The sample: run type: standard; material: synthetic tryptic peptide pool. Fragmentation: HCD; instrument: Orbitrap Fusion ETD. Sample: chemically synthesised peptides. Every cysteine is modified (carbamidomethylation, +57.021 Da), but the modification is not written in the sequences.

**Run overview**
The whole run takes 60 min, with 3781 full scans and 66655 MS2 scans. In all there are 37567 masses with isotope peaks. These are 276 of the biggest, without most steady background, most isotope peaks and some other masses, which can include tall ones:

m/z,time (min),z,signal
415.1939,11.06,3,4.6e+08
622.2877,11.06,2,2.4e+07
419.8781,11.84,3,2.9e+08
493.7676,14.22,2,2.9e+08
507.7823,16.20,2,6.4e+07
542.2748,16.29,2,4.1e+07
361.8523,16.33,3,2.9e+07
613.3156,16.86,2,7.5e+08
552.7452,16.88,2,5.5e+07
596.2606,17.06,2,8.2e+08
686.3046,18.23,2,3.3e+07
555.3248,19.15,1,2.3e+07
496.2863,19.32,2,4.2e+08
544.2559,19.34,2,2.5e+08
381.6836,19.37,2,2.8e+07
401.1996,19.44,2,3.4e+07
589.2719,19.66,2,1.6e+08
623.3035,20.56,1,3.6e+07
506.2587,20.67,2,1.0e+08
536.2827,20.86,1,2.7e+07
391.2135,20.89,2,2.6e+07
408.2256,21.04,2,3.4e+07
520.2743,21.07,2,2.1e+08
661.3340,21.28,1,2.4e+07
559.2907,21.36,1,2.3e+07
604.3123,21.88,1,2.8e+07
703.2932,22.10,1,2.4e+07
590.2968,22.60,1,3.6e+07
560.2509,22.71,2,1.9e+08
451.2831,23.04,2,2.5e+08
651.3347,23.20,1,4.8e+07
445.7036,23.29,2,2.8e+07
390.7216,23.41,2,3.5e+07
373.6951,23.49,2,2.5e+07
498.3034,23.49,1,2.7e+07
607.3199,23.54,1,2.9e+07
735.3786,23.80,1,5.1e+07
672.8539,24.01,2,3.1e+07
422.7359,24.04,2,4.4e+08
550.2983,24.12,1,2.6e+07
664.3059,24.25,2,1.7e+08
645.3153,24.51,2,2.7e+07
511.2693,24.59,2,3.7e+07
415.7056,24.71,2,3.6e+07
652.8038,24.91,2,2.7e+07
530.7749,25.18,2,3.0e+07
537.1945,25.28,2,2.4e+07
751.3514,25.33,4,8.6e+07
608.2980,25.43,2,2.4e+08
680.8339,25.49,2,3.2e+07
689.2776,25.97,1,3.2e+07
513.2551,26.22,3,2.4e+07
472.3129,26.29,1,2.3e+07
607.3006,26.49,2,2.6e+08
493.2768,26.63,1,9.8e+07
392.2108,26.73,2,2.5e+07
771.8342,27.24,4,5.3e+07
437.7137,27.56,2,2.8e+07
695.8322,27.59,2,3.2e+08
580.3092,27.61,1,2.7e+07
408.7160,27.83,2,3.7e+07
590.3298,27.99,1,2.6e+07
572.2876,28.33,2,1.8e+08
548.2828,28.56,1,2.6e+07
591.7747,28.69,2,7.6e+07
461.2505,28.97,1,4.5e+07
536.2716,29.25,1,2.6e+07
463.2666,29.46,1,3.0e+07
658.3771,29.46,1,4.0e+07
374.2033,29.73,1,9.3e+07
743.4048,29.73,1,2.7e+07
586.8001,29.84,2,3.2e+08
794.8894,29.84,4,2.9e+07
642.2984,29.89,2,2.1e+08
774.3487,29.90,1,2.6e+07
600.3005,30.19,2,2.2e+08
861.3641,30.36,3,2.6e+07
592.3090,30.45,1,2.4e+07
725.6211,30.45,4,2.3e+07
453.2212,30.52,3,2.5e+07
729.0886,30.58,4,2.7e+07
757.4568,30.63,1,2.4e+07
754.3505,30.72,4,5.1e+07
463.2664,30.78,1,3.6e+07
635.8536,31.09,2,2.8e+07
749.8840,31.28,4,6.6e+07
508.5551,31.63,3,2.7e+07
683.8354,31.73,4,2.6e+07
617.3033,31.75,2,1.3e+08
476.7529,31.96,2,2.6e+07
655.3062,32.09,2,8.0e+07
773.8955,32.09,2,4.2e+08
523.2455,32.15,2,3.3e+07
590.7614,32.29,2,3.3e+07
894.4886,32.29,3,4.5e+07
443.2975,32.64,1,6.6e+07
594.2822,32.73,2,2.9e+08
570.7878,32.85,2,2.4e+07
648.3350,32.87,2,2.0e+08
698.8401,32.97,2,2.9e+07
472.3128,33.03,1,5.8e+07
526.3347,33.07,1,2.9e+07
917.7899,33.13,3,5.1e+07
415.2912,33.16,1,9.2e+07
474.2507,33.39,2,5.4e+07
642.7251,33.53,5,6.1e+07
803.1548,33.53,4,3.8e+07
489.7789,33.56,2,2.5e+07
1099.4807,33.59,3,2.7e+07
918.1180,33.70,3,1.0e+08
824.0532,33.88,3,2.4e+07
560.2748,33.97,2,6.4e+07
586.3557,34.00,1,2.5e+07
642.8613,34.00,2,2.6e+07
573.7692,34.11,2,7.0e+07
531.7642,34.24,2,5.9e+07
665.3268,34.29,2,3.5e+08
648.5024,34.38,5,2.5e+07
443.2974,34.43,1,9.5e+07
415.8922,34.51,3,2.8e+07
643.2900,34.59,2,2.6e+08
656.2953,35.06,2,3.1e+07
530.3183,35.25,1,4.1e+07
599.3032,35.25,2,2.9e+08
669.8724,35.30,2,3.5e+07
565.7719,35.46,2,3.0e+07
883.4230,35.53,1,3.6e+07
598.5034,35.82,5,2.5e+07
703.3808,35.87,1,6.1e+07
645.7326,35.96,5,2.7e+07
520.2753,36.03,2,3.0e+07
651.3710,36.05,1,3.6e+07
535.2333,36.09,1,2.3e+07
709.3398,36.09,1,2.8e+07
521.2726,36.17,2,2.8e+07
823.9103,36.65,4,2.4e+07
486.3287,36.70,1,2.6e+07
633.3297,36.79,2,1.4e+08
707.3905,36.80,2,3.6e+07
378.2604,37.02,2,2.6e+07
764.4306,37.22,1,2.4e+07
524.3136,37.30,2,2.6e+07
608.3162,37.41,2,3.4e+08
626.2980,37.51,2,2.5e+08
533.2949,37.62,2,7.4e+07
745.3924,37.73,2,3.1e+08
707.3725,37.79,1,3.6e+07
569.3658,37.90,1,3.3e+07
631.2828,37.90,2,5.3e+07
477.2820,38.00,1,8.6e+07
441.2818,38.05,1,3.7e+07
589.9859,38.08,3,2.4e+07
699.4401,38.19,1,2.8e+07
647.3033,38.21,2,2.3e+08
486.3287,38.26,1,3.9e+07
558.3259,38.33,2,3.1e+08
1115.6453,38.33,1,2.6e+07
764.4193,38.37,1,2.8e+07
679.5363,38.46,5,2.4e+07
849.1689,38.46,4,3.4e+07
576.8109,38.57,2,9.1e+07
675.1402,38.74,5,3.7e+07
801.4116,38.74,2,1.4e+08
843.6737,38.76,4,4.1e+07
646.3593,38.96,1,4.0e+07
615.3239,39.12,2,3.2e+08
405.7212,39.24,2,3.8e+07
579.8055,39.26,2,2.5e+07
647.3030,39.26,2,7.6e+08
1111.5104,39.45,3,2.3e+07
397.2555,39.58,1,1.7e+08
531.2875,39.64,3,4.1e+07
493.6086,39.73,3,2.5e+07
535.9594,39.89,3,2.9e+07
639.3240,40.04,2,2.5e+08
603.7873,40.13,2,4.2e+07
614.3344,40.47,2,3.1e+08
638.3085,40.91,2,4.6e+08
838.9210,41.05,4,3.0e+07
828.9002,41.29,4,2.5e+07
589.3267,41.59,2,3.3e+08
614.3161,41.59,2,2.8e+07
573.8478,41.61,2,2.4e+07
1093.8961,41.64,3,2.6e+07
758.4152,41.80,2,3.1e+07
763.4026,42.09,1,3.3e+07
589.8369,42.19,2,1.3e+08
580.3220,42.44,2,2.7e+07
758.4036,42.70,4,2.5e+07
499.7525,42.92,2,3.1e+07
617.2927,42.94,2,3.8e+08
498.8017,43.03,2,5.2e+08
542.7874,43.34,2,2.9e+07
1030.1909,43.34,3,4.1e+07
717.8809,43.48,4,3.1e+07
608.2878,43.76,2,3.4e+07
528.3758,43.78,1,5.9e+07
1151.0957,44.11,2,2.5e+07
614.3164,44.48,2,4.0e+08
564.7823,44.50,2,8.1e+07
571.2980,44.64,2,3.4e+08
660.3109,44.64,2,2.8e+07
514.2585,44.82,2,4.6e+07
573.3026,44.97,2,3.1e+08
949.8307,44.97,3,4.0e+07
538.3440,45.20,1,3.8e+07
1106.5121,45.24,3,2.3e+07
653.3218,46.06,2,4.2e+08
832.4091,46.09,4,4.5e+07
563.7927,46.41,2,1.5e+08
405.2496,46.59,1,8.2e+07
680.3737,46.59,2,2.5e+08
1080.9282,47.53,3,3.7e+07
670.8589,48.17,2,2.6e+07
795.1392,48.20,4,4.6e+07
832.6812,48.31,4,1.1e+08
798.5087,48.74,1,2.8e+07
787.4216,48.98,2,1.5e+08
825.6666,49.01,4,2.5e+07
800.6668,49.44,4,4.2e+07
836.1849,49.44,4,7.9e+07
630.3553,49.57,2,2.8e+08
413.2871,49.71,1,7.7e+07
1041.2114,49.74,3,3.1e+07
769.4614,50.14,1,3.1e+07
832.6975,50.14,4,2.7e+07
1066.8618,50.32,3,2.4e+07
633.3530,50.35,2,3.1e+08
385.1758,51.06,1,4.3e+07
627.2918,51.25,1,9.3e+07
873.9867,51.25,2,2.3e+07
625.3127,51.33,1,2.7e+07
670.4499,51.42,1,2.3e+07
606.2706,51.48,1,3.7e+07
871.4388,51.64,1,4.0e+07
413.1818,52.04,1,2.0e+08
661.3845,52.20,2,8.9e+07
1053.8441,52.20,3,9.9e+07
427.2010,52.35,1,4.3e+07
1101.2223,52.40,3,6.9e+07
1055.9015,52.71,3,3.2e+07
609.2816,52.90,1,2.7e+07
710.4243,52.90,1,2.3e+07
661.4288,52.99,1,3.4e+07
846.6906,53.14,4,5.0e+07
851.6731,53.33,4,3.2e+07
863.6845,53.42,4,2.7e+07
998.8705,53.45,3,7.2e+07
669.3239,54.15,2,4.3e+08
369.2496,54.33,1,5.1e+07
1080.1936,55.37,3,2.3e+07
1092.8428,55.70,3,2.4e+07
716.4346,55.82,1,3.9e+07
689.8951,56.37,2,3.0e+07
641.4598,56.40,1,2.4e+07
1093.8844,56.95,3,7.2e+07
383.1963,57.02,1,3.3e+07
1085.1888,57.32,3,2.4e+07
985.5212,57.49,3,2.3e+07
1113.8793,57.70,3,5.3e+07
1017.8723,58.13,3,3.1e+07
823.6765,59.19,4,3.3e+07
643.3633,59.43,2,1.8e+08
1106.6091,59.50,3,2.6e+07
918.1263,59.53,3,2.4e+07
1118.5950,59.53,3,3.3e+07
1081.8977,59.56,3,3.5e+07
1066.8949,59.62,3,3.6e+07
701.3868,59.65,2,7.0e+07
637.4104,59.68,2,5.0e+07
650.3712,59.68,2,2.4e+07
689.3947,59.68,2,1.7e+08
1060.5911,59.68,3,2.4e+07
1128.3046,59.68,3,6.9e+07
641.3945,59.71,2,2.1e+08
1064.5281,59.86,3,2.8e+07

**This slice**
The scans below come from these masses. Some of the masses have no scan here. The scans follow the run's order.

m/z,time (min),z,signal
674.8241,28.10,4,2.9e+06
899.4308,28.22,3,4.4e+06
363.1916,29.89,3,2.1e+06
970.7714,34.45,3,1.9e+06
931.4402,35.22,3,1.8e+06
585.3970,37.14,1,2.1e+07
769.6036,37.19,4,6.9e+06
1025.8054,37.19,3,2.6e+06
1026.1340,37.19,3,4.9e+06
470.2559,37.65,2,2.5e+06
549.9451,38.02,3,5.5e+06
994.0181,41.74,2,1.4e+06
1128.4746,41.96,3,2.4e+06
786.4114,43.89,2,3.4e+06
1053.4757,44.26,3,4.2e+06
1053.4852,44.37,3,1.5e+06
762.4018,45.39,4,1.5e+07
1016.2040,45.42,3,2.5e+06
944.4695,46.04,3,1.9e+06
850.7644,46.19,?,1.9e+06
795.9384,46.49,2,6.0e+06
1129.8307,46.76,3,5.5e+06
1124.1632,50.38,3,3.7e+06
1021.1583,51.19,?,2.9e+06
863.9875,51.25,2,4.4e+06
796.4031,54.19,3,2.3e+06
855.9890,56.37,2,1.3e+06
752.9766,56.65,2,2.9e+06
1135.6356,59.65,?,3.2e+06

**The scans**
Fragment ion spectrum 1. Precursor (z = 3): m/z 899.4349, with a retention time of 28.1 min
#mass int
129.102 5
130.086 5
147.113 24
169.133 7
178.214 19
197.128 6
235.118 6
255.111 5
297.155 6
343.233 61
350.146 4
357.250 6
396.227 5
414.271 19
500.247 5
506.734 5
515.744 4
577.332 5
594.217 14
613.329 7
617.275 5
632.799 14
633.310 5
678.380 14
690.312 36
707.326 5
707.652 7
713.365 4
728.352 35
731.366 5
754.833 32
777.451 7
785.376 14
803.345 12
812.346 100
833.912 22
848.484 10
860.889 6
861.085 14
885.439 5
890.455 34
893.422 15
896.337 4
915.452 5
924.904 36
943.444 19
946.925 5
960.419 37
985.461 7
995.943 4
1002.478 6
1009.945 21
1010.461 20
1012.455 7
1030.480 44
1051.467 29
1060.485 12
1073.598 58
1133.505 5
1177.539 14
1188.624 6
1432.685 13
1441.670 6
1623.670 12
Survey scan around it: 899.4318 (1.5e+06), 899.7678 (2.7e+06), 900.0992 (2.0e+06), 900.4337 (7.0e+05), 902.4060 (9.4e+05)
Rank 1: DRVELDSQSPHDEDPQAVTYAPVK (0.99)
Peak annotations:
- 129.102: y1-18
- 130.086: y1-17
- 147.113: y1
- 169.133: internal-PV-28
- 197.128: internal-PV
- 235.118: internal-PH
- 255.111: b2-17
- 297.155: internal-PQA
- 343.233: y3
- 350.146: internal-PHD
- 396.227: internal-PQAV
- 414.271: y4
- 500.247: b4
- 506.734: b9-18^2+
- 515.744: b9^2+
- 577.332: y5
- 594.217: internal-PHDED
- 613.329: b5
- 632.799: b11^2+
- 633.310: b11^2+ 13C
- 678.380: y6
- 690.312: b12^2+
- 728.352: b6
- 754.833: b13^2+
- 777.451: y7
- 785.376: y14^2+
- 803.345: b14-18^2+
- 812.346: b14^2+
- 833.912: y15^2+
- 848.484: y8
- 861.085: y23^3+
- 893.422: prec-18^3+
- 915.452: a8
- 924.904: b16^2+
- 943.444: b8
- 960.419: b17^2+
- 1002.478: a9
- 1009.945: b18^2+
- 1010.461: b18^2+ 13C
- 1012.455: b9-18
- 1030.480: b9
- 1051.467: b19-18^2+
- 1060.485: b19^2+
- 1073.598: y10
- 1133.505: b20-17^2+
- 1177.539: b21^2+
- 1188.624: y11
- 1432.685: y13
- 1623.670: b14

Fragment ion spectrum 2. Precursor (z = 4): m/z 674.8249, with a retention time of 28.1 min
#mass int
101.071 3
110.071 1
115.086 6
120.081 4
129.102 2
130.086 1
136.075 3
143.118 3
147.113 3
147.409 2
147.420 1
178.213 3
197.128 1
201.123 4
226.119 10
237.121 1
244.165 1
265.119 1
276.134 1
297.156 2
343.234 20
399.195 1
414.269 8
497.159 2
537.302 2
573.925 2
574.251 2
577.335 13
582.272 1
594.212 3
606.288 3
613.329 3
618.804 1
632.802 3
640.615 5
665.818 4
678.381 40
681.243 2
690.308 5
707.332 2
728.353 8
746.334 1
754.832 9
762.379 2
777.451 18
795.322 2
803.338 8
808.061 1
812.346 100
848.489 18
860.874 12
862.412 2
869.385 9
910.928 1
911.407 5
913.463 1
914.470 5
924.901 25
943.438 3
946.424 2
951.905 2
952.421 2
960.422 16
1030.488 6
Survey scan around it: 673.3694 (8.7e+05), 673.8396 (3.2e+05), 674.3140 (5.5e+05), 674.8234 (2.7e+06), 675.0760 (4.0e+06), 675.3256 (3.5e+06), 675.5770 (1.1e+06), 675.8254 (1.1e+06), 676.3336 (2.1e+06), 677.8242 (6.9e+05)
The same neutral mass as scan 1, at another charge and at about the same time. The peaks in common include scan 1's b17^2+, y1, y3, y4, y5, y6, y7 and y8.
Rank 1: DRVELDSQSPHDEDPQAVTYAPVK (0.99)
Peak annotations:
- 101.071: immonium Q
- 110.071: immonium H
- 129.102: y1-18
- 130.086: y1-17
- 136.075: immonium Y
- 147.113: y1
- 197.128: internal-PV
- 201.123: internal-VT
- 226.119: internal-PQ
- 237.121: internal-TY-28
- 265.119: internal-TY
- 297.156: internal-PQA
- 343.234: y3
- 399.195: b7-18^2+
- 414.269: y4
- 497.159: internal-HDED
- 537.302: y10^2+
- 574.251: b15^3+
- 577.335: y5
- 582.272: y21^4+
- 594.212: internal-PHDED
- 613.329: b5
- 632.802: b11^2+
- 640.615: b17^3+
- 678.381: y6
- 690.308: b12^2+
- 728.353: b6
- 754.832: b13^2+
- 777.451: y7
- 803.338: b14-18^2+
- 812.346: b14^2+
- 848.489: y8
- 860.874: b15^2+
- 924.901: b16^2+
- 943.438: b8
- 951.905: b17-17^2+
- 952.421: b17-17^2+ 13C
- 960.422: b17^2+
- 1030.488: b9

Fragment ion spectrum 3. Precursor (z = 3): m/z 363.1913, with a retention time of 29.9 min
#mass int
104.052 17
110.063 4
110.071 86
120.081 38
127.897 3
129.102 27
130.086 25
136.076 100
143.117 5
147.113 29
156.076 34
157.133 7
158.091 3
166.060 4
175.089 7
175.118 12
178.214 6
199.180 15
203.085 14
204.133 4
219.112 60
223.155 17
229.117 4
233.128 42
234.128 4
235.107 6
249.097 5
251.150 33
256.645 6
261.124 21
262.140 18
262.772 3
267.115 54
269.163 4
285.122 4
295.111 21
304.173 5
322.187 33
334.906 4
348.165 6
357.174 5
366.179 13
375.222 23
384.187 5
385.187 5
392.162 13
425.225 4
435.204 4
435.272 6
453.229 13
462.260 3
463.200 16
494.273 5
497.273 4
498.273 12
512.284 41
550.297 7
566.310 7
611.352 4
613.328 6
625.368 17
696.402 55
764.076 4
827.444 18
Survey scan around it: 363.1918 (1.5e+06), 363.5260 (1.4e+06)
Rank 1: PYMAIHLDK (0.99)
Peak annotations:
- 104.052: immonium M
- 110.071: immonium H
- 129.102: y1-18
- 130.086: y1-17
- 136.076: immonium Y
- 147.113: y1
- 175.089: internal-MA-28
- 203.085: internal-MA
- 223.155: internal-IH-28
- 229.117: internal-LD
- 233.128: a2
- 234.128: a2 13C
- 251.150: internal-IH
- 256.645: y4^2+
- 261.124: b2
- 262.140: y2
- 267.115: internal-YM-28
- 295.111: internal-YM
- 322.187: internal-AIH
- 348.165: b6-18^2+
- 357.174: b6^2+
- 366.179: internal-HLD
- 375.222: y3
- 392.162: b3
- 435.204: a4
- 435.272: internal-AIHL
- 453.229: internal-MAIH
- 463.200: b4
- 494.273: y4-18
- 512.284: y4
- 625.368: y5
- 696.402: y6
- 827.444: y7

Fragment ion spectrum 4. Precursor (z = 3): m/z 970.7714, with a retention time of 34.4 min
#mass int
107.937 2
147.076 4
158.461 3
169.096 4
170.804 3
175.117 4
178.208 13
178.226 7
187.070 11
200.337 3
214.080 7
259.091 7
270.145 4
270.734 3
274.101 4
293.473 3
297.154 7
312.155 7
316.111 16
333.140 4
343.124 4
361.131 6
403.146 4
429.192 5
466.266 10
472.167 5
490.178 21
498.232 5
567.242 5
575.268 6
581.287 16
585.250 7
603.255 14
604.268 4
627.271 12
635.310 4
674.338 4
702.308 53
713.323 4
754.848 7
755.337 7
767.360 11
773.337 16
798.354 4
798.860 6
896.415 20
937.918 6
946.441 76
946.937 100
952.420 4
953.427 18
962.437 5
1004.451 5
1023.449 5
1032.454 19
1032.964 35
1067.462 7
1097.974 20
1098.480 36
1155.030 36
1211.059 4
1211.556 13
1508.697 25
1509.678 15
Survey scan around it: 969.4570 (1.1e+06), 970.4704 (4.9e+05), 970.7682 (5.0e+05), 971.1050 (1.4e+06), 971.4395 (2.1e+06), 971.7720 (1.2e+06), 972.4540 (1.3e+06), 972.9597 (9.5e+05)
Rank 1: SSGEEIIMGDPAQSPESKDSTEMSLER (0.99)
Peak annotations:
- 147.076: a2
- 175.117: y1
- 214.080: b3-18
- 274.101: internal-SGE
- 297.154: internal-PAQ
- 316.111: internal-GEE
- 333.140: a4
- 343.124: b4-18
- 361.131: b4
- 403.146: internal-SGEE
- 429.192: internal-GEEI
- 472.167: b5-18
- 490.178: b5
- 575.268: a6
- 585.250: b6-18
- 603.255: b6
- 604.268: b6 13C
- 635.310: y5
- 754.848: y13^2+
- 755.337: y13^2+ 13C
- 798.354: y14^2+
- 798.860: y14^2+ 13C
- 937.918: y17-17^2+
- 946.441: y17^2+
- 946.937: y17^2+ 13C
- 952.420: y8
- 1023.449: b20^2+
- 1032.454: y19^2+
- 1032.964: y19^2+ 13C
- 1067.462: y9
- 1097.974: y20^2+
- 1098.480: b11-18
- 1211.059: y22^2+
- 1508.697: y13
- 1509.678: y13 13C

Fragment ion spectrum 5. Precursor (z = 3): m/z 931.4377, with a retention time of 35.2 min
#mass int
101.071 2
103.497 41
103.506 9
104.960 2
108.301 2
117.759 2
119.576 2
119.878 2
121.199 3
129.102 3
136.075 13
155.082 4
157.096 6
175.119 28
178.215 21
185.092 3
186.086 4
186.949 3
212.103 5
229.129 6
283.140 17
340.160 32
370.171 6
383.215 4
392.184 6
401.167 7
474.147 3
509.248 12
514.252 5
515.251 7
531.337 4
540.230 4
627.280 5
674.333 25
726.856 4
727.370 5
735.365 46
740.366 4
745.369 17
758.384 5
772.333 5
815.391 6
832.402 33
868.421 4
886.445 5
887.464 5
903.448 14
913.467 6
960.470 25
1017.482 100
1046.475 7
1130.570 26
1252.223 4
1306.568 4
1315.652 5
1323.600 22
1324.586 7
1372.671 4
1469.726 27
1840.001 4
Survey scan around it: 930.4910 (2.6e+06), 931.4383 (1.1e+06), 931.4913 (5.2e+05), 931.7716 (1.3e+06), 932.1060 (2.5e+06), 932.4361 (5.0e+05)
Rank 1: SPGQFGALGACYNPGGQLGGASAGAYHAR (0.99)
Peak annotations:
- 101.071: immonium Q
- 136.075: immonium Y
- 155.082: internal-PG
- 157.096: a2
- 175.119: y1
- 185.092: b2
- 186.086: internal-GQ
- 212.103: internal-NP
- 229.129: y2-17
- 283.140: internal-PGQ
- 340.160: internal-PGGQ
- 370.171: b4
- 383.215: y3
- 509.248: y11^2+
- 627.280: b7-18
- 674.333: y6
- 726.856: y16-17^2+
- 727.370: y16-17^2+ 13C
- 735.365: y16^2+
- 740.366: b8-18
- 745.369: y7
- 758.384: b8
- 815.391: b9
- 832.402: y8
- 868.421: b10-18
- 886.445: b10
- 903.448: y9
- 960.470: y10
- 1017.482: y11
- 1046.475: b11
- 1130.570: y12
- 1306.568: b13-17
- 1315.652: y14
- 1323.600: b13
- 1324.586: b13 13C
- 1372.671: y15
- 1469.726: y16

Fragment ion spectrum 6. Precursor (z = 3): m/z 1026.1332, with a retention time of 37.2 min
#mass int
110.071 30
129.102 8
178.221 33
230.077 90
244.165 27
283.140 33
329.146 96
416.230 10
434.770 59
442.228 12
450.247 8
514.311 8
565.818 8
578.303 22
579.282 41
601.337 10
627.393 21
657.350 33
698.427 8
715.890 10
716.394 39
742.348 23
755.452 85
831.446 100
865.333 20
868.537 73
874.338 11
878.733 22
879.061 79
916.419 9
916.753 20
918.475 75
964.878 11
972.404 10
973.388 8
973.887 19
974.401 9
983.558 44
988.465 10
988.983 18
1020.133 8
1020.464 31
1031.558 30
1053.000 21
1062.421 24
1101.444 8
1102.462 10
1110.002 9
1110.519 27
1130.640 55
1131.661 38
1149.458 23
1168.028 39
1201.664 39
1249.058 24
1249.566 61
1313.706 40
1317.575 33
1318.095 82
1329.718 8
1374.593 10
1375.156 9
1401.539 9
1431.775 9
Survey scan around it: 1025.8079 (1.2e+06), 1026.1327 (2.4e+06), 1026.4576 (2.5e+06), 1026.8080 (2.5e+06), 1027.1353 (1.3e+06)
Rank 1: DNVIHYDDEGGGEEDTQ[Deamidated]AFDIGALRNPK (0.80); none of these (0.20)
Peak annotations:
- 110.071: immonium H
- 129.102: y1-18
- 230.077: b2
- 244.165: y2
- 329.146: b3
- 434.770: y8^2+
- 442.228: b4
- 514.311: y4
- 565.818: y10^2+
- 579.282: b5
- 601.337: y11^2+
- 627.393: y5
- 657.350: y12-17^2+
- 698.427: y6
- 716.394: y13^2+
- 742.348: b6
- 755.452: y7
- 865.333: b16-17^2+
- 868.537: y8
- 916.753: y25^3+
- 964.878: b18-18^2+
- 972.404: b8
- 973.887: b18^2+
- 974.401: b18^2+ 13C
- 983.558: y9
- 988.465: y19^2+
- 988.983: y19^2+ 13C
- 1020.133: prec-18^3+
- 1020.464: prec-17^3+
- 1053.000: y20^2+
- 1101.444: b9
- 1102.462: b9 13C
- 1110.519: y21^2+
- 1130.640: y10
- 1131.661: y10 13C
- 1168.028: y22^2+
- 1201.664: y11
- 1249.566: y23^2+
- 1313.706: y12-17
- 1318.095: y24^2+
- 1374.593: y25^2+
- 1401.539: b13
- 1431.775: y13

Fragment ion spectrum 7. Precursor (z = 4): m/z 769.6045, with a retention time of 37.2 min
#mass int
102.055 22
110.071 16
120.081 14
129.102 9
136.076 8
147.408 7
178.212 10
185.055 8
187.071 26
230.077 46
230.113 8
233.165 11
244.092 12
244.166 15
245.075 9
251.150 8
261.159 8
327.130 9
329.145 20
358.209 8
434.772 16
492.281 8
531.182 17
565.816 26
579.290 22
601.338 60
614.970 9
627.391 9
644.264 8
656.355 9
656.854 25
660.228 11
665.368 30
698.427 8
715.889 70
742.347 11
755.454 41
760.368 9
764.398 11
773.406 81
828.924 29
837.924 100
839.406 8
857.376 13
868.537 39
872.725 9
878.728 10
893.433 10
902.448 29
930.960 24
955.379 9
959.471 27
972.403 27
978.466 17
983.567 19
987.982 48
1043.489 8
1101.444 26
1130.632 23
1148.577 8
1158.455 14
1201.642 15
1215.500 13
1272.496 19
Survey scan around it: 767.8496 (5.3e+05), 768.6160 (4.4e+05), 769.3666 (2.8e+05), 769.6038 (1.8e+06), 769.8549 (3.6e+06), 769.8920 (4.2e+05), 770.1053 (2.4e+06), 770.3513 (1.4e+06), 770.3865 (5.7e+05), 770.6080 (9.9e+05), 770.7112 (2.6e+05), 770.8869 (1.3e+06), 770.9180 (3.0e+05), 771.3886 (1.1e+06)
Rank 1: DNVIHYDDEGGGEEDTQAFDIGALRNPK (0.99)
Peak annotations:
- 102.055: immonium E
- 110.071: immonium H
- 120.081: immonium F
- 129.102: y1-18
- 136.076: immonium Y
- 187.071: internal-EG
- 230.077: b2
- 230.113: internal-TQ
- 244.092: internal-EGG
- 244.166: y2
- 245.075: internal-DE
- 251.150: internal-IH
- 329.145: b3
- 358.209: y3
- 434.772: y8^2+
- 492.281: y9^2+
- 531.182: internal-HYDD
- 565.816: y10^2+
- 579.290: b5
- 601.338: y11^2+
- 627.391: y5
- 656.355: y12-18^2+
- 656.854: y12-17^2+
- 665.368: y12^2+
- 698.427: y6
- 715.889: y13^2+
- 742.347: b6
- 755.454: y7
- 764.398: y14-18^2+
- 773.406: y14^2+
- 828.924: y15-18^2+
- 837.924: y15^2+
- 857.376: b7
- 868.537: y8
- 878.728: y24^3+
- 893.433: y16-18^2+
- 902.448: y16^2+
- 930.960: y17^2+
- 955.379: b8-17
- 959.471: y18^2+
- 972.403: b8
- 983.567: y9
- 987.982: y19^2+
- 1043.489: y20-18^2+
- 1101.444: b9
- 1130.632: y10
- 1158.455: b10
- 1215.500: b11
- 1272.496: b12

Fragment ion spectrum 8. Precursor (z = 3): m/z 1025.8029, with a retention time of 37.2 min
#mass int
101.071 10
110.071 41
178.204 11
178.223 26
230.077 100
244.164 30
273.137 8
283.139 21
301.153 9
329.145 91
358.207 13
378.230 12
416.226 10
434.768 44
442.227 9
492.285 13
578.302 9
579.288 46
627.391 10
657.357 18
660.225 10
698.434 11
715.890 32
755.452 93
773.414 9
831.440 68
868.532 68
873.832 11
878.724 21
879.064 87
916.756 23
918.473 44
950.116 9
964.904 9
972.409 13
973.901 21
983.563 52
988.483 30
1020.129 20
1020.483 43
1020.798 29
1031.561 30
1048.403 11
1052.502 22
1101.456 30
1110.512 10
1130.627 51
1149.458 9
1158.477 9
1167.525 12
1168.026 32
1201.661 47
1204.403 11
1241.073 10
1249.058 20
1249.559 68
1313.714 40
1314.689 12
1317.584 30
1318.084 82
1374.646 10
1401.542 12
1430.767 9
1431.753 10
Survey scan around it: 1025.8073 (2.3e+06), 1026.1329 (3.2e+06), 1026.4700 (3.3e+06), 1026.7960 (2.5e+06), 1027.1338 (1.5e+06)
Same neutral mass as scan 7, at another charge and at about the same time. The peaks in common include scan 7's y7, y8, y8^2+, y9, y9^2+, y10, y13^2+ and y14^2+.
Rank 1: DNVIHYDDEGGGEEDTQAFDIGALRNPK (0.99)
Peak annotations:
- 101.071: immonium Q
- 110.071: immonium H
- 230.077: b2
- 244.164: y2
- 301.153: a3
- 329.145: b3
- 358.207: y3
- 378.230: y7^2+
- 434.768: y8^2+
- 442.227: b4
- 492.285: y9^2+
- 579.288: b5
- 627.391: y5
- 698.434: y6
- 715.890: y13^2+
- 755.452: y7
- 773.414: y14^2+
- 868.532: y8
- 873.832: b16^2+
- 972.409: b8
- 983.563: y9
- 1020.129: prec-17^3+
- 1052.502: y20^2+
- 1101.456: b9
- 1130.627: y10
- 1158.477: b10
- 1167.525: y22^2+
- 1168.026: y22^2+ 13C
- 1201.661: y11
- 1249.058: y23^2+
- 1317.584: y24^2+
- 1318.084: y24^2+ 13C
- 1401.542: b13
- 1430.767: y13
- 1431.753: y13 13C

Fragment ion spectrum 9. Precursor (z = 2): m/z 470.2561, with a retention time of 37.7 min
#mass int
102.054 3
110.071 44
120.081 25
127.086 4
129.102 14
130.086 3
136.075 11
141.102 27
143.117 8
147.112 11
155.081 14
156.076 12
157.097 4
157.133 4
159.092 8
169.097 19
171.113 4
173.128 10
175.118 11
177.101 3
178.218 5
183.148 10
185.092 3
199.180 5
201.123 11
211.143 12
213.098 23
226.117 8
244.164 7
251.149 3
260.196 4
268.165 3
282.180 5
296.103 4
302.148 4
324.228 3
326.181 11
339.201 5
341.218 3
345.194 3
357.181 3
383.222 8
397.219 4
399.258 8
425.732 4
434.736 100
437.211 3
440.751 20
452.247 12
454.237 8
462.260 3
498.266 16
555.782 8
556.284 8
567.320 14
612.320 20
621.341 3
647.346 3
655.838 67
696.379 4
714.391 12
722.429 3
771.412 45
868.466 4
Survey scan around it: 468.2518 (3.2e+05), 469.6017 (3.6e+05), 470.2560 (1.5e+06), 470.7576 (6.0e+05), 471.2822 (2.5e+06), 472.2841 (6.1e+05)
Rank 1: APGFLQLHG (0.99)
Peak annotations:
- 110.071: immonium H
- 120.081: immonium F
- 127.086: internal-PG-28
- 141.102: a2
- 155.081: internal-PG
- 169.097: b2
- 213.098: y2
- 226.117: b3
- 251.149: internal-LH
- 302.148: internal-PGF
- 326.181: y3
- 434.736: y8^2+
- 437.211: y4-17
- 454.237: y4
- 567.320: y5
- 714.391: y6
- 771.412: y7
- 868.466: y8

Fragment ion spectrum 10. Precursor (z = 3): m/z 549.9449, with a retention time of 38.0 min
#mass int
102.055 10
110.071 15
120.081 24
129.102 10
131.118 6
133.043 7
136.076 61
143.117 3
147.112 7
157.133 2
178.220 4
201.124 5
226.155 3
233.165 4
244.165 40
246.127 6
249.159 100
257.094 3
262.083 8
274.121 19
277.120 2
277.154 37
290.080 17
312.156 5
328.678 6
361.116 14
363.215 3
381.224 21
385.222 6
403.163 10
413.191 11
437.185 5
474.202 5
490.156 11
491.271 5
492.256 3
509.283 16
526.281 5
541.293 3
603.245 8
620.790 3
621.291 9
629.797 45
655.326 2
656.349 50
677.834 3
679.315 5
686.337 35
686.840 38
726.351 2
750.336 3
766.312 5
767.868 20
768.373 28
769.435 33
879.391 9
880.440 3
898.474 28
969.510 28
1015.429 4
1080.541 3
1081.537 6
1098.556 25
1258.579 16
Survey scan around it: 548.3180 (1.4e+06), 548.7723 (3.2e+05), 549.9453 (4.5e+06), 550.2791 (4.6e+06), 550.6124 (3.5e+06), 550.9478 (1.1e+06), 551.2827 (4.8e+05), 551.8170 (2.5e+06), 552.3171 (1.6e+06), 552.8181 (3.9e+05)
Rank 1: IYICEAELFQHPK (0.99)
Peak annotations:
- 102.055: immonium E
- 110.071: immonium H
- 120.081: immonium F
- 129.102: y1-18
- 133.043: immonium C(cam)
- 136.076: immonium Y
- 147.112: y1
- 226.155: y2-18
- 244.165: y2
- 246.127: internal-IC-28
- 249.159: a2
- 262.083: internal-CE-28
- 274.121: internal-IC
- 277.154: b2
- 290.080: internal-CE
- 328.678: y5^2+
- 361.116: internal-CEA
- 363.215: y3-18
- 381.224: y3
- 385.222: y6^2+
- 403.163: internal-ICE
- 413.191: internal-FQH
- 437.185: internal-YIC
- 474.202: internal-ICEA
- 490.156: internal-CEAE
- 491.271: y4-18
- 492.256: y4-17
- 509.283: y4
- 526.281: internal-LFQH
- 620.790: y10-18^2+
- 621.291: y10-17^2+
- 629.797: y10^2+
- 656.349: y5
- 677.834: y11-17^2+
- 679.315: b5
- 686.337: y11^2+
- 686.840: y11^2+ 13C
- 767.868: y12^2+
- 768.373: y12^2+ 13C
- 769.435: y6
- 879.391: b7
- 898.474: y7
- 969.510: y8
- 1080.541: y9-18
- 1081.537: y9-17
- 1098.556: y9
- 1258.579: y10

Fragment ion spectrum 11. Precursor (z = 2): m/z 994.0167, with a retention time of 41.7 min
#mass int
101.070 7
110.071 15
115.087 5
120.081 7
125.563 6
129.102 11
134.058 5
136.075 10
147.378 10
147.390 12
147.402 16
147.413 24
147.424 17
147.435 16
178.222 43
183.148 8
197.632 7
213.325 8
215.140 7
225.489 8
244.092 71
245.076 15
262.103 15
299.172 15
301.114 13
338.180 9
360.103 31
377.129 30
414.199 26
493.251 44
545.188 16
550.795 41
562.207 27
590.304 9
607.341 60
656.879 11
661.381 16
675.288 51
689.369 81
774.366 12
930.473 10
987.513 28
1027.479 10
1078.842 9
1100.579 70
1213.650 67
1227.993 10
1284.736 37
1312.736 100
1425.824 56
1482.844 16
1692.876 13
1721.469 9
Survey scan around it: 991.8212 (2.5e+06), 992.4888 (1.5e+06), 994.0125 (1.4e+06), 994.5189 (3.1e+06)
Rank 1: GLGAGHPVPSGGILVLGQDQD (0.99)
Peak annotations:
- 101.070: immonium Q
- 110.071: immonium H
- 244.092: y2-18
- 245.076: y2-17
- 262.103: y2
- 299.172: b4
- 301.114: internal-GQD
- 338.180: b5-18
- 360.103: y3-17
- 377.129: y3
- 414.199: internal-LGQD
- 493.251: b6
- 545.188: y5-17
- 550.795: b13^2+
- 562.207: y5
- 590.304: b7
- 607.341: b14^2+
- 656.879: b15^2+
- 661.381: a8
- 675.288: y6
- 689.369: b8
- 774.366: y7
- 930.473: b11
- 987.513: b12
- 1100.579: b13
- 1213.650: b14
- 1284.736: a15
- 1312.736: b15
- 1425.824: b16
- 1482.844: b17

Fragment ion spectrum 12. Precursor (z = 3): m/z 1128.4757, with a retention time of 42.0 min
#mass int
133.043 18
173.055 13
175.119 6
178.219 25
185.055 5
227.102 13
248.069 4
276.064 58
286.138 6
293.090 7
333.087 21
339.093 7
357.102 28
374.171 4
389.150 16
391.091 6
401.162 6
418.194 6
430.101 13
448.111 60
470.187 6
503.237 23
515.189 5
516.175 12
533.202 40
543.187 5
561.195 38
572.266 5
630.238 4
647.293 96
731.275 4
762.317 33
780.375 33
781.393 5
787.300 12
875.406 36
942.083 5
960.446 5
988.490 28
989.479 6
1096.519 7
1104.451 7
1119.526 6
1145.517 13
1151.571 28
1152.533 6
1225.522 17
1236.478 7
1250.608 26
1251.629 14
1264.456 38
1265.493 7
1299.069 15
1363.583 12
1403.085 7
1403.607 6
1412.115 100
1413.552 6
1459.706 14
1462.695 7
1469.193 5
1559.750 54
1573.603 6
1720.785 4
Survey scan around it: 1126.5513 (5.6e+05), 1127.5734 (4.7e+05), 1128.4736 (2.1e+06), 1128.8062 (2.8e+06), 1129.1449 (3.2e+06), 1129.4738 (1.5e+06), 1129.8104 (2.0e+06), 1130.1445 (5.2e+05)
Rank 1: GDCDLPEFCTGTSSHCPPDVYLLDGSPCAR (0.99)
Peak annotations:
- 133.043: immonium C(cam)
- 173.055: b2
- 175.119: y1
- 227.102: internal-PE
- 248.069: internal-DC-28
- 276.064: internal-DC
- 286.138: internal-LDG
- 333.087: b3
- 374.171: internal-PEF
- 389.150: internal-CDL
- 391.091: internal-DCD
- 430.101: b4-18
- 448.111: b4
- 503.237: y4
- 533.202: a5
- 543.187: b5-18
- 561.195: b5
- 572.266: y5-18
- 647.293: y6
- 762.317: y7
- 780.375: y14^2+
- 787.300: b7
- 875.406: y8
- 988.490: y9
- 989.479: y9 13C
- 1145.517: y21^2+
- 1225.522: y22^2+
- 1250.608: y11
- 1251.629: y11 13C
- 1299.069: y23^2+
- 1363.583: y24^2+
- 1403.085: y25-18^2+
- 1403.607: y25-17^2+
- 1412.115: y25^2+
- 1462.695: y13
- 1559.750: y14

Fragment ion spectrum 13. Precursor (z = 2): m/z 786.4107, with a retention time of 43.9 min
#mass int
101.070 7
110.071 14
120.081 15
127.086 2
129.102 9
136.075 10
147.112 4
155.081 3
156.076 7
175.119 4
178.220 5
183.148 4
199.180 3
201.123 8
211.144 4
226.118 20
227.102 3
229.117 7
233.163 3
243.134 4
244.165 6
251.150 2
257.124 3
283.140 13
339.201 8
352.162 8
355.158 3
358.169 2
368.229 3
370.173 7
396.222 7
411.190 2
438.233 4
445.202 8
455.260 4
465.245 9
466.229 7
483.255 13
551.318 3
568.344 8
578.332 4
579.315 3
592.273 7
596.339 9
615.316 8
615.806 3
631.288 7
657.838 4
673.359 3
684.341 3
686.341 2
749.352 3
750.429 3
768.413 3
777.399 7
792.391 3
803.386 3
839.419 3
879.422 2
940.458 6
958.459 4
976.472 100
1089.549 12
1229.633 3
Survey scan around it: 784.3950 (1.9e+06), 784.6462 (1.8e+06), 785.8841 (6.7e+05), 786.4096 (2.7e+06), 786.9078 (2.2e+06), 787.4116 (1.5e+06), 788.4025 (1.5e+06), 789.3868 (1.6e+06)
Rank 1: LSGPQIPSSLFSTTH (0.99)
Peak annotations:
- 101.070: immonium Q
- 110.071: immonium H
- 120.081: immonium F
- 127.086: internal-GP-28
- 155.081: internal-GP
- 156.076: y1
- 183.148: internal-IP-28
- 201.123: b2
- 211.144: internal-IP
- 226.118: internal-PQ
- 257.124: y2
- 283.140: internal-GPQ
- 339.201: internal-PQI
- 358.169: y3
- 370.173: internal-SGPQ
- 396.222: internal-GPQI
- 445.202: y4
- 455.260: a5
- 465.245: b5-18
- 466.229: b5-17
- 483.255: b5
- 568.344: a6
- 578.332: b6-18
- 579.315: b6-17
- 592.273: y5
- 596.339: b6
- 657.838: y12^2+
- 686.341: y13^2+
- 777.399: prec-18^2+
- 792.391: y7
- 879.422: y8
- 958.459: y9-18
- 976.472: y9
- 1089.549: y10

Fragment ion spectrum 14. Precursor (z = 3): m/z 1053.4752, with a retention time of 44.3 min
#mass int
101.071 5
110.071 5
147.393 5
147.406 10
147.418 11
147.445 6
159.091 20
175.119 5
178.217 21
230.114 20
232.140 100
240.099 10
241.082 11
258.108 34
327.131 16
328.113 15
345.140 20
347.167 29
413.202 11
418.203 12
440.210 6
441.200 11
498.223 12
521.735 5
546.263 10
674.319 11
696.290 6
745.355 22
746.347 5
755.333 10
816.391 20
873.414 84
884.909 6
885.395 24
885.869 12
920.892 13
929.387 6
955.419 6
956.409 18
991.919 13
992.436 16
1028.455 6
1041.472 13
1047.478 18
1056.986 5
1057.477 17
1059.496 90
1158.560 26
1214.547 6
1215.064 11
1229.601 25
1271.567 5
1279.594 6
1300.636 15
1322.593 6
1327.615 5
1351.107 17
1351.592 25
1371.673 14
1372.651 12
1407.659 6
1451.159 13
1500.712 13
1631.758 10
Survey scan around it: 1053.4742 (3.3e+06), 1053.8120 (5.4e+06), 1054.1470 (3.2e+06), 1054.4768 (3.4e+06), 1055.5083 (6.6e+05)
Rank 1: QESLGSESEVGWTHMEAAAVWGAAQQAN[Deamidated]GR (0.99)
Peak annotations:
- 101.071: a1
- 110.071: immonium H
- 159.091: immonium W
- 175.119: y1
- 230.114: a2
- 232.140: y2
- 240.099: b2-18
- 241.082: b2-17
- 258.108: b2
- 327.131: b3-18
- 328.113: b3-17
- 345.140: b3
- 347.167: y3
- 418.203: y4
- 440.210: b4-18
- 441.200: b4-17
- 498.223: b5-17
- 521.735: y10-17^2+
- 546.263: y5
- 674.319: y6
- 745.355: y7
- 746.347: y7 13C
- 755.333: b14-18^2+
- 816.391: y8
- 873.414: y9
- 884.909: y17^2+
- 885.869: b16-17^2+
- 920.892: b17-18^2+
- 929.387: b9-18
- 956.409: b18-18^2+
- 991.919: b19-18^2+
- 992.436: b19-18^2+ 13C
- 1041.472: b20-18^2+
- 1047.478: prec-18^3+
- 1056.986: y20^2+
- 1059.496: y10
- 1158.560: y11
- 1214.547: y23^2+
- 1215.064: y23^2+ 13C
- 1229.601: y12
- 1300.636: y13
- 1322.593: y25^2+
- 1351.107: y26^2+
- 1351.592: y26^2+ 13C
- 1371.673: y14
- 1407.659: y27^2+
- 1451.159: y28^2+
- 1500.712: y15
- 1631.758: y16

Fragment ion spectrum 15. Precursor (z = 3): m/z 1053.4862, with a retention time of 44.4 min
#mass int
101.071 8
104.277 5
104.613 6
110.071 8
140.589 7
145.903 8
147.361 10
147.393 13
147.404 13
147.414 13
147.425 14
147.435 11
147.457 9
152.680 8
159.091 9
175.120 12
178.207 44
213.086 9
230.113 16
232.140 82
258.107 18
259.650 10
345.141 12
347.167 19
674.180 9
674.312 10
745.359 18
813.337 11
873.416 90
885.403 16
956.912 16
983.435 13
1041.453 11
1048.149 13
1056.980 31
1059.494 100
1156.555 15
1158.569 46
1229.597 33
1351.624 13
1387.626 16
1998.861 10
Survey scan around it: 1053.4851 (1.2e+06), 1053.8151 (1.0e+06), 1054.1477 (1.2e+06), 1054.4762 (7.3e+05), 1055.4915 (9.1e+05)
Same precursor as scan 14 and at about the same time. Shared peaks include that scan's y3, y6, y7, y9, y10, y11, y12 and y20^2+.
Rank 1: QESLGSESEVGWTHMEAAAVWGAAQQAN[Deamidated]GR (0.90)
Peak annotations:
- 101.071: a1
- 110.071: immonium H
- 159.091: immonium W
- 175.120: y1
- 230.113: a2
- 232.140: y2
- 258.107: b2
- 345.141: b3
- 347.167: y3
- 674.312: y6
- 745.359: y7
- 873.416: y9
- 956.912: b18-17^2+
- 1041.453: b20-18^2+
- 1056.980: y20^2+
- 1059.494: y10
- 1158.569: y11
- 1229.597: y12

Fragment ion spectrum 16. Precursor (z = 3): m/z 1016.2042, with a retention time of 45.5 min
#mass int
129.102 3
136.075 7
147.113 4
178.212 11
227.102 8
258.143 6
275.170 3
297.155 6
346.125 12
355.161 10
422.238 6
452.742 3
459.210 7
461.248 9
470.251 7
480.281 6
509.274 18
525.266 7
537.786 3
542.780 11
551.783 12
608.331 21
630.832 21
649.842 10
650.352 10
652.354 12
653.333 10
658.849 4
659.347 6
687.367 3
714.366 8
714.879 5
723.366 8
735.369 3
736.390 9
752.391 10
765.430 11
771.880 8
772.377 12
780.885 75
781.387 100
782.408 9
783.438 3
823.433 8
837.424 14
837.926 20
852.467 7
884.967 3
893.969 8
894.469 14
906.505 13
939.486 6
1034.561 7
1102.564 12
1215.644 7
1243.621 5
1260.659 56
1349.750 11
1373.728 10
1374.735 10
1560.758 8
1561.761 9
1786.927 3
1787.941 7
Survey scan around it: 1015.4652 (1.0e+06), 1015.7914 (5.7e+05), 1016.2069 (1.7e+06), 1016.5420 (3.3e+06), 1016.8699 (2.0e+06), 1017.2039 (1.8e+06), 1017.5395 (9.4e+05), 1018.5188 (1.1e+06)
Rank 1: TARHSVLSSYLTEDILPEQGLQVSFQK (0.99)
Peak annotations:
- 129.102: y1-18
- 136.075: immonium Y
- 147.113: y1
- 227.102: internal-PE
- 258.143: y2-17
- 275.170: y2
- 346.125: internal-TED
- 355.161: internal-PEQ
- 422.238: y3
- 459.210: internal-LTED
- 461.248: b9-18^2+
- 470.251: b9^2+
- 509.274: y4
- 525.266: internal-PEQGL
- 542.780: b10-18^2+
- 551.783: b10^2+
- 608.331: y5
- 630.832: y11^2+
- 649.842: b12-18^2+
- 650.352: b12-18^2+ 13C
- 652.354: b6
- 658.849: b12^2+
- 687.367: y12^2+
- 714.366: b13-18^2+
- 714.879: b13-18^2+ 13C
- 723.366: b13^2+
- 736.390: y6
- 765.430: b7
- 771.880: b14-18^2+
- 772.377: b14-17^2+
- 780.885: b14^2+
- 781.387: b14^2+ 13C
- 837.424: b15^2+
- 837.926: b15^2+ 13C
- 852.467: b8
- 884.967: b16-18^2+
- 893.969: b16^2+
- 894.469: b16^2+ 13C
- 906.505: y8
- 939.486: b9
- 1034.561: y9
- 1102.564: b10
- 1215.644: b11
- 1243.621: y11-17
- 1260.659: y11
- 1373.728: y12
- 1374.735: y12 13C
- 1560.758: b14
- 1561.761: b14 13C
- 1786.927: b16

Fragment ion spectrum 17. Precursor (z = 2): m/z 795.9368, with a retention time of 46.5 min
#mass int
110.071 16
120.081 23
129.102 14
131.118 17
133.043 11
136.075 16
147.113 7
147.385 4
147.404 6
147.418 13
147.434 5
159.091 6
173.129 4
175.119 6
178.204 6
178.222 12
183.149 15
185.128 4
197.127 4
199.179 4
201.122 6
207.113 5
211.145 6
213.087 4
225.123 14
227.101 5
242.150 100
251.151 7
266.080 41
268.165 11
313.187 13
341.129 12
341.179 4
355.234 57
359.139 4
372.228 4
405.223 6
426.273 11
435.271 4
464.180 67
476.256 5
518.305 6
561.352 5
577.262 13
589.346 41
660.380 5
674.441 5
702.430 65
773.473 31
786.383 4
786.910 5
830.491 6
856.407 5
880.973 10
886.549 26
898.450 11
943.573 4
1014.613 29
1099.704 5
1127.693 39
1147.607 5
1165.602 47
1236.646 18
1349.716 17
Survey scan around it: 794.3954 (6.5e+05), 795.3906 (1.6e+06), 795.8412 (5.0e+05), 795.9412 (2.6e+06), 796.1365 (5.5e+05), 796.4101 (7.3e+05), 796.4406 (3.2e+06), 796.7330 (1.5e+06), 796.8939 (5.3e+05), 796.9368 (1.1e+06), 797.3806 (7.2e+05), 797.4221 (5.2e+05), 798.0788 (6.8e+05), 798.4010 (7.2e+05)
Rank 1: IQLAPAVHLALPTCS (0.99)
Peak annotations:
- 110.071: immonium H
- 133.043: immonium C(cam)
- 183.149: internal-LP-28
- 185.128: internal-LA
- 211.145: internal-LP
- 225.123: b2-17
- 242.150: b2
- 251.151: internal-HL
- 266.080: y2
- 268.165: internal-PAV
- 313.187: internal-QLA
- 341.129: internal-PTC-18
- 355.234: b3
- 359.139: internal-PTC
- 405.223: internal-PAVH
- 426.273: b4
- 435.271: internal-HLAL
- 464.180: y4
- 518.305: internal-PAVHL
- 577.262: y5
- 589.346: internal-PAVHLA
- 830.491: b8
- 898.450: y8
- 943.573: b9
- 1014.613: b10
- 1099.704: a11
- 1127.693: b11
- 1147.607: y11-18
- 1165.602: y11
- 1236.646: y12
- 1349.716: y13

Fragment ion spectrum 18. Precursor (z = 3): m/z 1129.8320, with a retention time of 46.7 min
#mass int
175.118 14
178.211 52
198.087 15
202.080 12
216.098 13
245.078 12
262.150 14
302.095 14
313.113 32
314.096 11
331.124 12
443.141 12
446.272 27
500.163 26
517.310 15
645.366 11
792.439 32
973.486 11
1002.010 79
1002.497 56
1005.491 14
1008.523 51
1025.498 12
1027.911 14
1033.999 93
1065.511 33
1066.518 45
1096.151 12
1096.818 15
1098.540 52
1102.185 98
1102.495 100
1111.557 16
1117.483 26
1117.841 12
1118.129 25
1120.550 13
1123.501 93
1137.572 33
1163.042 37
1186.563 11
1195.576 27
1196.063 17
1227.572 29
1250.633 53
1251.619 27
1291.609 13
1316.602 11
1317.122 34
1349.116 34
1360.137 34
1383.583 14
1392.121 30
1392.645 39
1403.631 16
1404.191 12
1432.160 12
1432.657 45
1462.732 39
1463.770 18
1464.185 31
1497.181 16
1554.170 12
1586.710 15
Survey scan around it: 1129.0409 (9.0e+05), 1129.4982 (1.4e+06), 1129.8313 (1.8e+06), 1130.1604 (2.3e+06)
Rank 1: QSDEGSSNQEEEGPRM[Oxidation]FPDLESEFQAAISR selected as M+1 (0.40); none of these (0.60)
Peak annotations:
- 175.118: y1
- 198.087: b2-18
- 202.080: internal-SN
- 216.098: b2
- 245.078: internal-DE
- 262.150: y2
- 302.095: internal-DEG
- 313.113: b3-18
- 314.096: b3-17
- 331.124: b3
- 443.141: b4-17
- 446.272: y4
- 500.163: b5-17
- 517.310: y5
- 645.366: y6
- 792.439: y7
- 973.486: y17-64^2+
- 1002.010: y18-64^2+
- 1002.497: y18-64^2+ 13C
- 1005.491: y17^2+
- 1008.523: y9
- 1025.498: y18-17^2+
- 1033.999: y18^2+
- 1066.518: y19-64^2+
- 1098.540: y19^2+
- 1120.550: y10-17
- 1123.501: prec-18^3+
- 1137.572: y10
- 1163.042: y20^2+
- 1195.576: y21-64^2+
- 1196.063: y21-64^2+ 13C
- 1227.572: y21^2+
- 1250.633: y11
- 1251.619: y11 13C
- 1291.609: y22^2+
- 1360.137: y24-64^2+
- 1392.121: y24^2+
- 1392.645: y24^2+ 13C
- 1432.160: y26-64^2+
- 1432.657: y26-64^2+ 13C
- 1462.732: y13
- 1464.185: y26^2+
- 1554.170: b28-18^2+

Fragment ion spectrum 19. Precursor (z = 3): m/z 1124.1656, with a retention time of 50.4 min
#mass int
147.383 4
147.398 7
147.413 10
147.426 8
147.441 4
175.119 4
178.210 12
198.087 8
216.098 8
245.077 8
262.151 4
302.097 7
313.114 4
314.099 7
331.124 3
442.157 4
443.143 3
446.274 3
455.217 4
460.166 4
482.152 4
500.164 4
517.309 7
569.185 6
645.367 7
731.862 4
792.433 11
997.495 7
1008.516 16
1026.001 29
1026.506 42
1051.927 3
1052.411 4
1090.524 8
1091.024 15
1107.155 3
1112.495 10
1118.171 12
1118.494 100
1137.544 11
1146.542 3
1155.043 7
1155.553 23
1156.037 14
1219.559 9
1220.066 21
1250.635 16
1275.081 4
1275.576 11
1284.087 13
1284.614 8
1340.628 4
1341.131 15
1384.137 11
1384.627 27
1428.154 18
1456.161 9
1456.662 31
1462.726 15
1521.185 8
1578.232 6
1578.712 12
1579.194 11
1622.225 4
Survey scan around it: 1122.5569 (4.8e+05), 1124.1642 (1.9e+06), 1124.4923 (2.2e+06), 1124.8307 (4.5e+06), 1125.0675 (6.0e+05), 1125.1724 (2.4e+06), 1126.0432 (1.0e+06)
Rank 1: QSDEGSSNQEEEGPRMFPDLESEFQAAISR (0.99)
Peak annotations:
- 175.119: y1
- 198.087: b2-18
- 216.098: b2
- 245.077: internal-DE
- 262.151: y2
- 302.097: internal-DEG
- 313.114: b3-18
- 314.099: b3-17
- 331.124: b3
- 442.157: b4-18
- 443.143: b4-17
- 446.274: y4
- 455.217: internal-PDLE
- 460.166: b4
- 500.164: b5-17
- 517.309: y5
- 645.367: y6
- 731.862: y13^2+
- 792.433: y7
- 997.495: y17^2+
- 1008.516: y9
- 1026.001: y18^2+
- 1026.506: y18^2+ 13C
- 1051.927: b19-18^2+
- 1052.411: b19-17^2+
- 1090.524: y19^2+
- 1091.024: y19^2+ 13C
- 1118.171: prec-18^3+
- 1118.494: prec-17^3+
- 1137.544: y10
- 1146.542: y20-17^2+
- 1155.043: y20^2+
- 1219.559: y21^2+
- 1220.066: y21^2+ 13C
- 1250.635: y11
- 1275.081: y22-17^2+
- 1340.628: y23^2+
- 1384.137: y24^2+
- 1384.627: y24^2+ 13C
- 1456.161: y26^2+
- 1462.726: y13

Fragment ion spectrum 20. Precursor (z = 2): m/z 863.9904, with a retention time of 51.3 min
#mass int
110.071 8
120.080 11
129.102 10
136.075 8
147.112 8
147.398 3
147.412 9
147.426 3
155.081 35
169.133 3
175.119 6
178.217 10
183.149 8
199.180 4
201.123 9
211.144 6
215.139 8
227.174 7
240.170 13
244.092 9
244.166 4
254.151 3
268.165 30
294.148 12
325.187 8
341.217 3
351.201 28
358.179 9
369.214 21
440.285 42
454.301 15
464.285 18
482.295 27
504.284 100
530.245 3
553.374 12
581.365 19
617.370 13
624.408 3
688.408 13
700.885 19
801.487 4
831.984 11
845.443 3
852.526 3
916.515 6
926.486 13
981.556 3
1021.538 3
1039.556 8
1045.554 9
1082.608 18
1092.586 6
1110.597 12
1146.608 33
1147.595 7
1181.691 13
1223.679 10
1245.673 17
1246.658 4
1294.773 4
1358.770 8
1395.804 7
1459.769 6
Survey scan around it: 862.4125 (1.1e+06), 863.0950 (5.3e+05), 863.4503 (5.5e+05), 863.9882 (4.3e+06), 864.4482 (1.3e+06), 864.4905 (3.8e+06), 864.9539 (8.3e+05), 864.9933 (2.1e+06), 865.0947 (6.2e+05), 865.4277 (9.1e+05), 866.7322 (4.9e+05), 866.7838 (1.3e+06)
Rank 1: PGITLVTEDIALPLM[Oxidation]K (0.99)
Peak annotations:
- 129.102: y1-18
- 147.112: y1
- 155.081: b2
- 183.149: internal-LP-28
- 201.123: internal-VT
- 211.144: internal-LP
- 215.139: internal-IT
- 240.170: a3
- 268.165: b3
- 294.148: y2
- 341.217: a4
- 351.201: b4-18
- 358.179: internal-PLM[Oxidation]
- 369.214: b4
- 440.285: y4-64
- 454.301: a5
- 464.285: b5-18
- 482.295: b5
- 504.284: y4
- 553.374: a6
- 581.365: b6
- 617.370: y5
- 624.408: y6-64
- 688.408: y6
- 801.487: y7
- 831.984: prec-64^2+
- 852.526: y8-64
- 916.515: y8
- 926.486: b9
- 981.556: y9-64
- 1021.538: b10-18
- 1039.556: b10
- 1045.554: y9
- 1082.608: a11
- 1092.586: b11-18
- 1110.597: b11
- 1146.608: y10
- 1147.595: y10 13C
- 1181.691: y11-64
- 1223.679: b12
- 1245.673: y11
- 1246.658: y11 13C
- 1294.773: y12-64
- 1358.770: y12
- 1395.804: y13-64

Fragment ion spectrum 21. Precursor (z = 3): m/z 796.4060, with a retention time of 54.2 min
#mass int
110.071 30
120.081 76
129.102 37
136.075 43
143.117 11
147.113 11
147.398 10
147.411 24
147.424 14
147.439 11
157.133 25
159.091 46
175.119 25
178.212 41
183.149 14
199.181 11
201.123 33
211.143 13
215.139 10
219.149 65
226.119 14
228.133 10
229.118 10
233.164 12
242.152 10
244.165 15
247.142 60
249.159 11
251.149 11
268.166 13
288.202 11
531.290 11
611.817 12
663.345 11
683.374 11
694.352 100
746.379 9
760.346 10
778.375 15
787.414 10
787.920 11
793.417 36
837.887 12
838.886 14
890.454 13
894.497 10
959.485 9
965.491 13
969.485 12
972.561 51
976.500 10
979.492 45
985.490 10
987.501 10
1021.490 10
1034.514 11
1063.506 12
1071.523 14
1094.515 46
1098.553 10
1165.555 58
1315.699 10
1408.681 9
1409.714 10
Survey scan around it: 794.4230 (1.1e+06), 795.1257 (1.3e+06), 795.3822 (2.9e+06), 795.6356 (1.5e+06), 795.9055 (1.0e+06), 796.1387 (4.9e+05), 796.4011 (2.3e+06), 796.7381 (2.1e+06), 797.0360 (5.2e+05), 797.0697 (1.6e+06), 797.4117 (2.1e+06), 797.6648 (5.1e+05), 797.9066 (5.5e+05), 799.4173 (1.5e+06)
Rank 1: FVVFDKTQSAVADWVYNELR (0.99)
Peak annotations:
- 120.081: immonium F
- 136.075: immonium Y
- 159.091: immonium W
- 175.119: y1
- 219.149: a2
- 242.152: internal-AVA
- 247.142: b2
- 288.202: y2
- 531.290: y4
- 611.817: b11^2+
- 694.352: y5
- 793.417: y6
- 838.886: b15-17^2+
- 890.454: y15^2+
- 965.491: b8
- 979.492: y7
- 1021.490: y17^2+
- 1034.514: b9-18
- 1094.515: y8
- 1098.553: b19-17^2+
- 1165.555: y9
- 1408.681: b13

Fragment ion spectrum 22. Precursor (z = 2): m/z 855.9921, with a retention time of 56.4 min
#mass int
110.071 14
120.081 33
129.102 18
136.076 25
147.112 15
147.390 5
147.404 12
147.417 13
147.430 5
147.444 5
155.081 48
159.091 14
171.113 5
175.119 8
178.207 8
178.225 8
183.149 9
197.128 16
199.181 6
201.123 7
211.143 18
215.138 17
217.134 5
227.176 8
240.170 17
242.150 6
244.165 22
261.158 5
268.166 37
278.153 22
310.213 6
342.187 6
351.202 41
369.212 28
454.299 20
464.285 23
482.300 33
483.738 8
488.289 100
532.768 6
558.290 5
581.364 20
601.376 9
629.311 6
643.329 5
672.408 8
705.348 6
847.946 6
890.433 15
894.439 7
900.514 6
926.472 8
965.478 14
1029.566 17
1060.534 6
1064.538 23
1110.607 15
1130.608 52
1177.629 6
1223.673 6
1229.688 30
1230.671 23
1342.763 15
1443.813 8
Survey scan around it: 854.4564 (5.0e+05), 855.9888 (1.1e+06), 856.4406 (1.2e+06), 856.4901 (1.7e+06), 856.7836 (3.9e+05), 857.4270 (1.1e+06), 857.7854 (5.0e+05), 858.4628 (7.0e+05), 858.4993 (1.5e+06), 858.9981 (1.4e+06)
Compared with scan 20, the neutral mass is about 16.00 Da lighter. Recurring here: scan 20's b3, b4, b5, b6, b9, b11, b12 and y1. Moved by the same mass: that scan's y2 to 278.153, y4 to 488.289, y5 to 601.376, y6 to 672.408, y8 to 900.514.
Rank 1: PGITLVTEDIALPLMK (0.99)
Peak annotations:
- 129.102: y1-18
- 147.112: y1
- 155.081: b2
- 171.113: internal-GI
- 183.149: internal-LP-28
- 197.128: internal-IT-18
- 201.123: internal-VT
- 211.143: internal-LP
- 215.138: internal-IT
- 240.170: a3
- 268.166: b3
- 278.153: y2
- 342.187: internal-PLM
- 351.202: b4-18
- 369.212: b4
- 454.299: a5
- 464.285: b5-18
- 482.300: b5
- 488.289: y4
- 581.364: b6
- 601.376: y5
- 672.408: y6
- 900.514: y8
- 926.472: b9
- 1029.566: y9
- 1110.607: b11
- 1130.608: y10
- 1223.673: b12
- 1229.688: y11
- 1230.671: y11 13C
- 1342.763: y12
- 1443.813: y13

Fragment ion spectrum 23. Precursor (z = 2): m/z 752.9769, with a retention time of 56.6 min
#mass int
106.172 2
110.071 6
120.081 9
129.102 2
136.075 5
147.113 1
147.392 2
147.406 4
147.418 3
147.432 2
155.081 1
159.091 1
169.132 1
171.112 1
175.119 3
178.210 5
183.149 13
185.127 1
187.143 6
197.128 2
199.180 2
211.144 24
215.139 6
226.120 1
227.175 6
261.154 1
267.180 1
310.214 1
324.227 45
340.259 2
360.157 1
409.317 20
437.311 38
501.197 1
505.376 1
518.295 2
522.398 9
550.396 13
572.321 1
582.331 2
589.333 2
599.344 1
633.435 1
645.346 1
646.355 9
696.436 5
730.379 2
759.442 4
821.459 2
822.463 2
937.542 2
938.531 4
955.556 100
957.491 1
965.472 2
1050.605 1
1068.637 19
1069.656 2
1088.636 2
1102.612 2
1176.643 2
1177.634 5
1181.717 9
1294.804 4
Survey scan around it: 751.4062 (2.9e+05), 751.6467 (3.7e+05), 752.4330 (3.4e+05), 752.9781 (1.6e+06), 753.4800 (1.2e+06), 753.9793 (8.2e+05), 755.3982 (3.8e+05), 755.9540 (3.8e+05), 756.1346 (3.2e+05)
Rank 1: LPLLLPVLGAGSLNK (0.99)
Peak annotations:
- 129.102: y1-18
- 147.113: y1
- 169.132: internal-PV-28
- 171.112: internal-LG
- 183.149: a2
- 197.128: internal-PV
- 199.180: internal-LL-28
- 211.144: b2
- 227.175: internal-LL
- 261.154: y2
- 310.214: internal-LPV
- 324.227: b3
- 340.259: internal-LLL
- 409.317: a4
- 437.311: b4
- 518.295: y5
- 522.398: a5
- 550.396: b5
- 589.333: y6
- 633.435: internal-PLLLPV
- 646.355: y7
- 696.436: y14^2+
- 759.442: y8
- 937.542: y10-18
- 938.531: y10-17
- 955.556: y10
- 1068.637: y11
- 1069.656: y11 13C
- 1181.717: y12
- 1294.804: y13

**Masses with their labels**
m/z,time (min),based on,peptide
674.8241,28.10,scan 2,DRVELDSQSPHDEDPQAVTYAPVK
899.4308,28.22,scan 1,DRVELDSQSPHDEDPQAVTYAPVK
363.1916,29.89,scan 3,PYMAIHLDK
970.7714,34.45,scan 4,SSGEEIIMGDPAQSPESKDSTEMSLER
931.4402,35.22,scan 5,SPGQFGALGACYNPGGQLGGASAGAYHAR
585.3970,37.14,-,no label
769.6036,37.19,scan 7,DNVIHYDDEGGGEEDTQAFDIGALRNPK
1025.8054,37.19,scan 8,DNVIHYDDEGGGEEDTQAFDIGALRNPK
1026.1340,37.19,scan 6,DNVIHYDDEGGGEEDTQ[Deamidated]AFDIGALRNPK (uncertain)
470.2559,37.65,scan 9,APGFLQLHG
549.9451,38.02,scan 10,IYICEAELFQHPK
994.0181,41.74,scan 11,GLGAGHPVPSGGILVLGQDQD
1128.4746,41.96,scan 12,GDCDLPEFCTGTSSHCPPDVYLLDGSPCAR
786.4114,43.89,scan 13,LSGPQIPSSLFSTTH
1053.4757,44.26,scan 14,QESLGSESEVGWTHMEAAAVWGAAQQAN[Deamidated]GR
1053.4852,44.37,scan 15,QESLGSESEVGWTHMEAAAVWGAAQQAN[Deamidated]GR
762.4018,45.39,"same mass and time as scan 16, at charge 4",TARHSVLSSYLTEDILPEQGLQVSFQK
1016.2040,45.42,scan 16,TARHSVLSSYLTEDILPEQGLQVSFQK
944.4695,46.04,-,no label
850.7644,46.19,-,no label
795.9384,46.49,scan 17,IQLAPAVHLALPTCS
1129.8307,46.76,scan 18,QSDEGSSNQEEEGPRM[Oxidation]FPDLESEFQAAISR selected as M+1 (only a guess)
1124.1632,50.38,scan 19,QSDEGSSNQEEEGPRMFPDLESEFQAAISR
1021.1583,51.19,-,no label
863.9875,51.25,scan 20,PGITLVTEDIALPLM[Oxidation]K
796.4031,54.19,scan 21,FVVFDKTQSAVADWVYNELR
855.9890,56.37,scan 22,PGITLVTEDIALPLMK
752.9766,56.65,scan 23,LPLLLPVLGAGSLNK
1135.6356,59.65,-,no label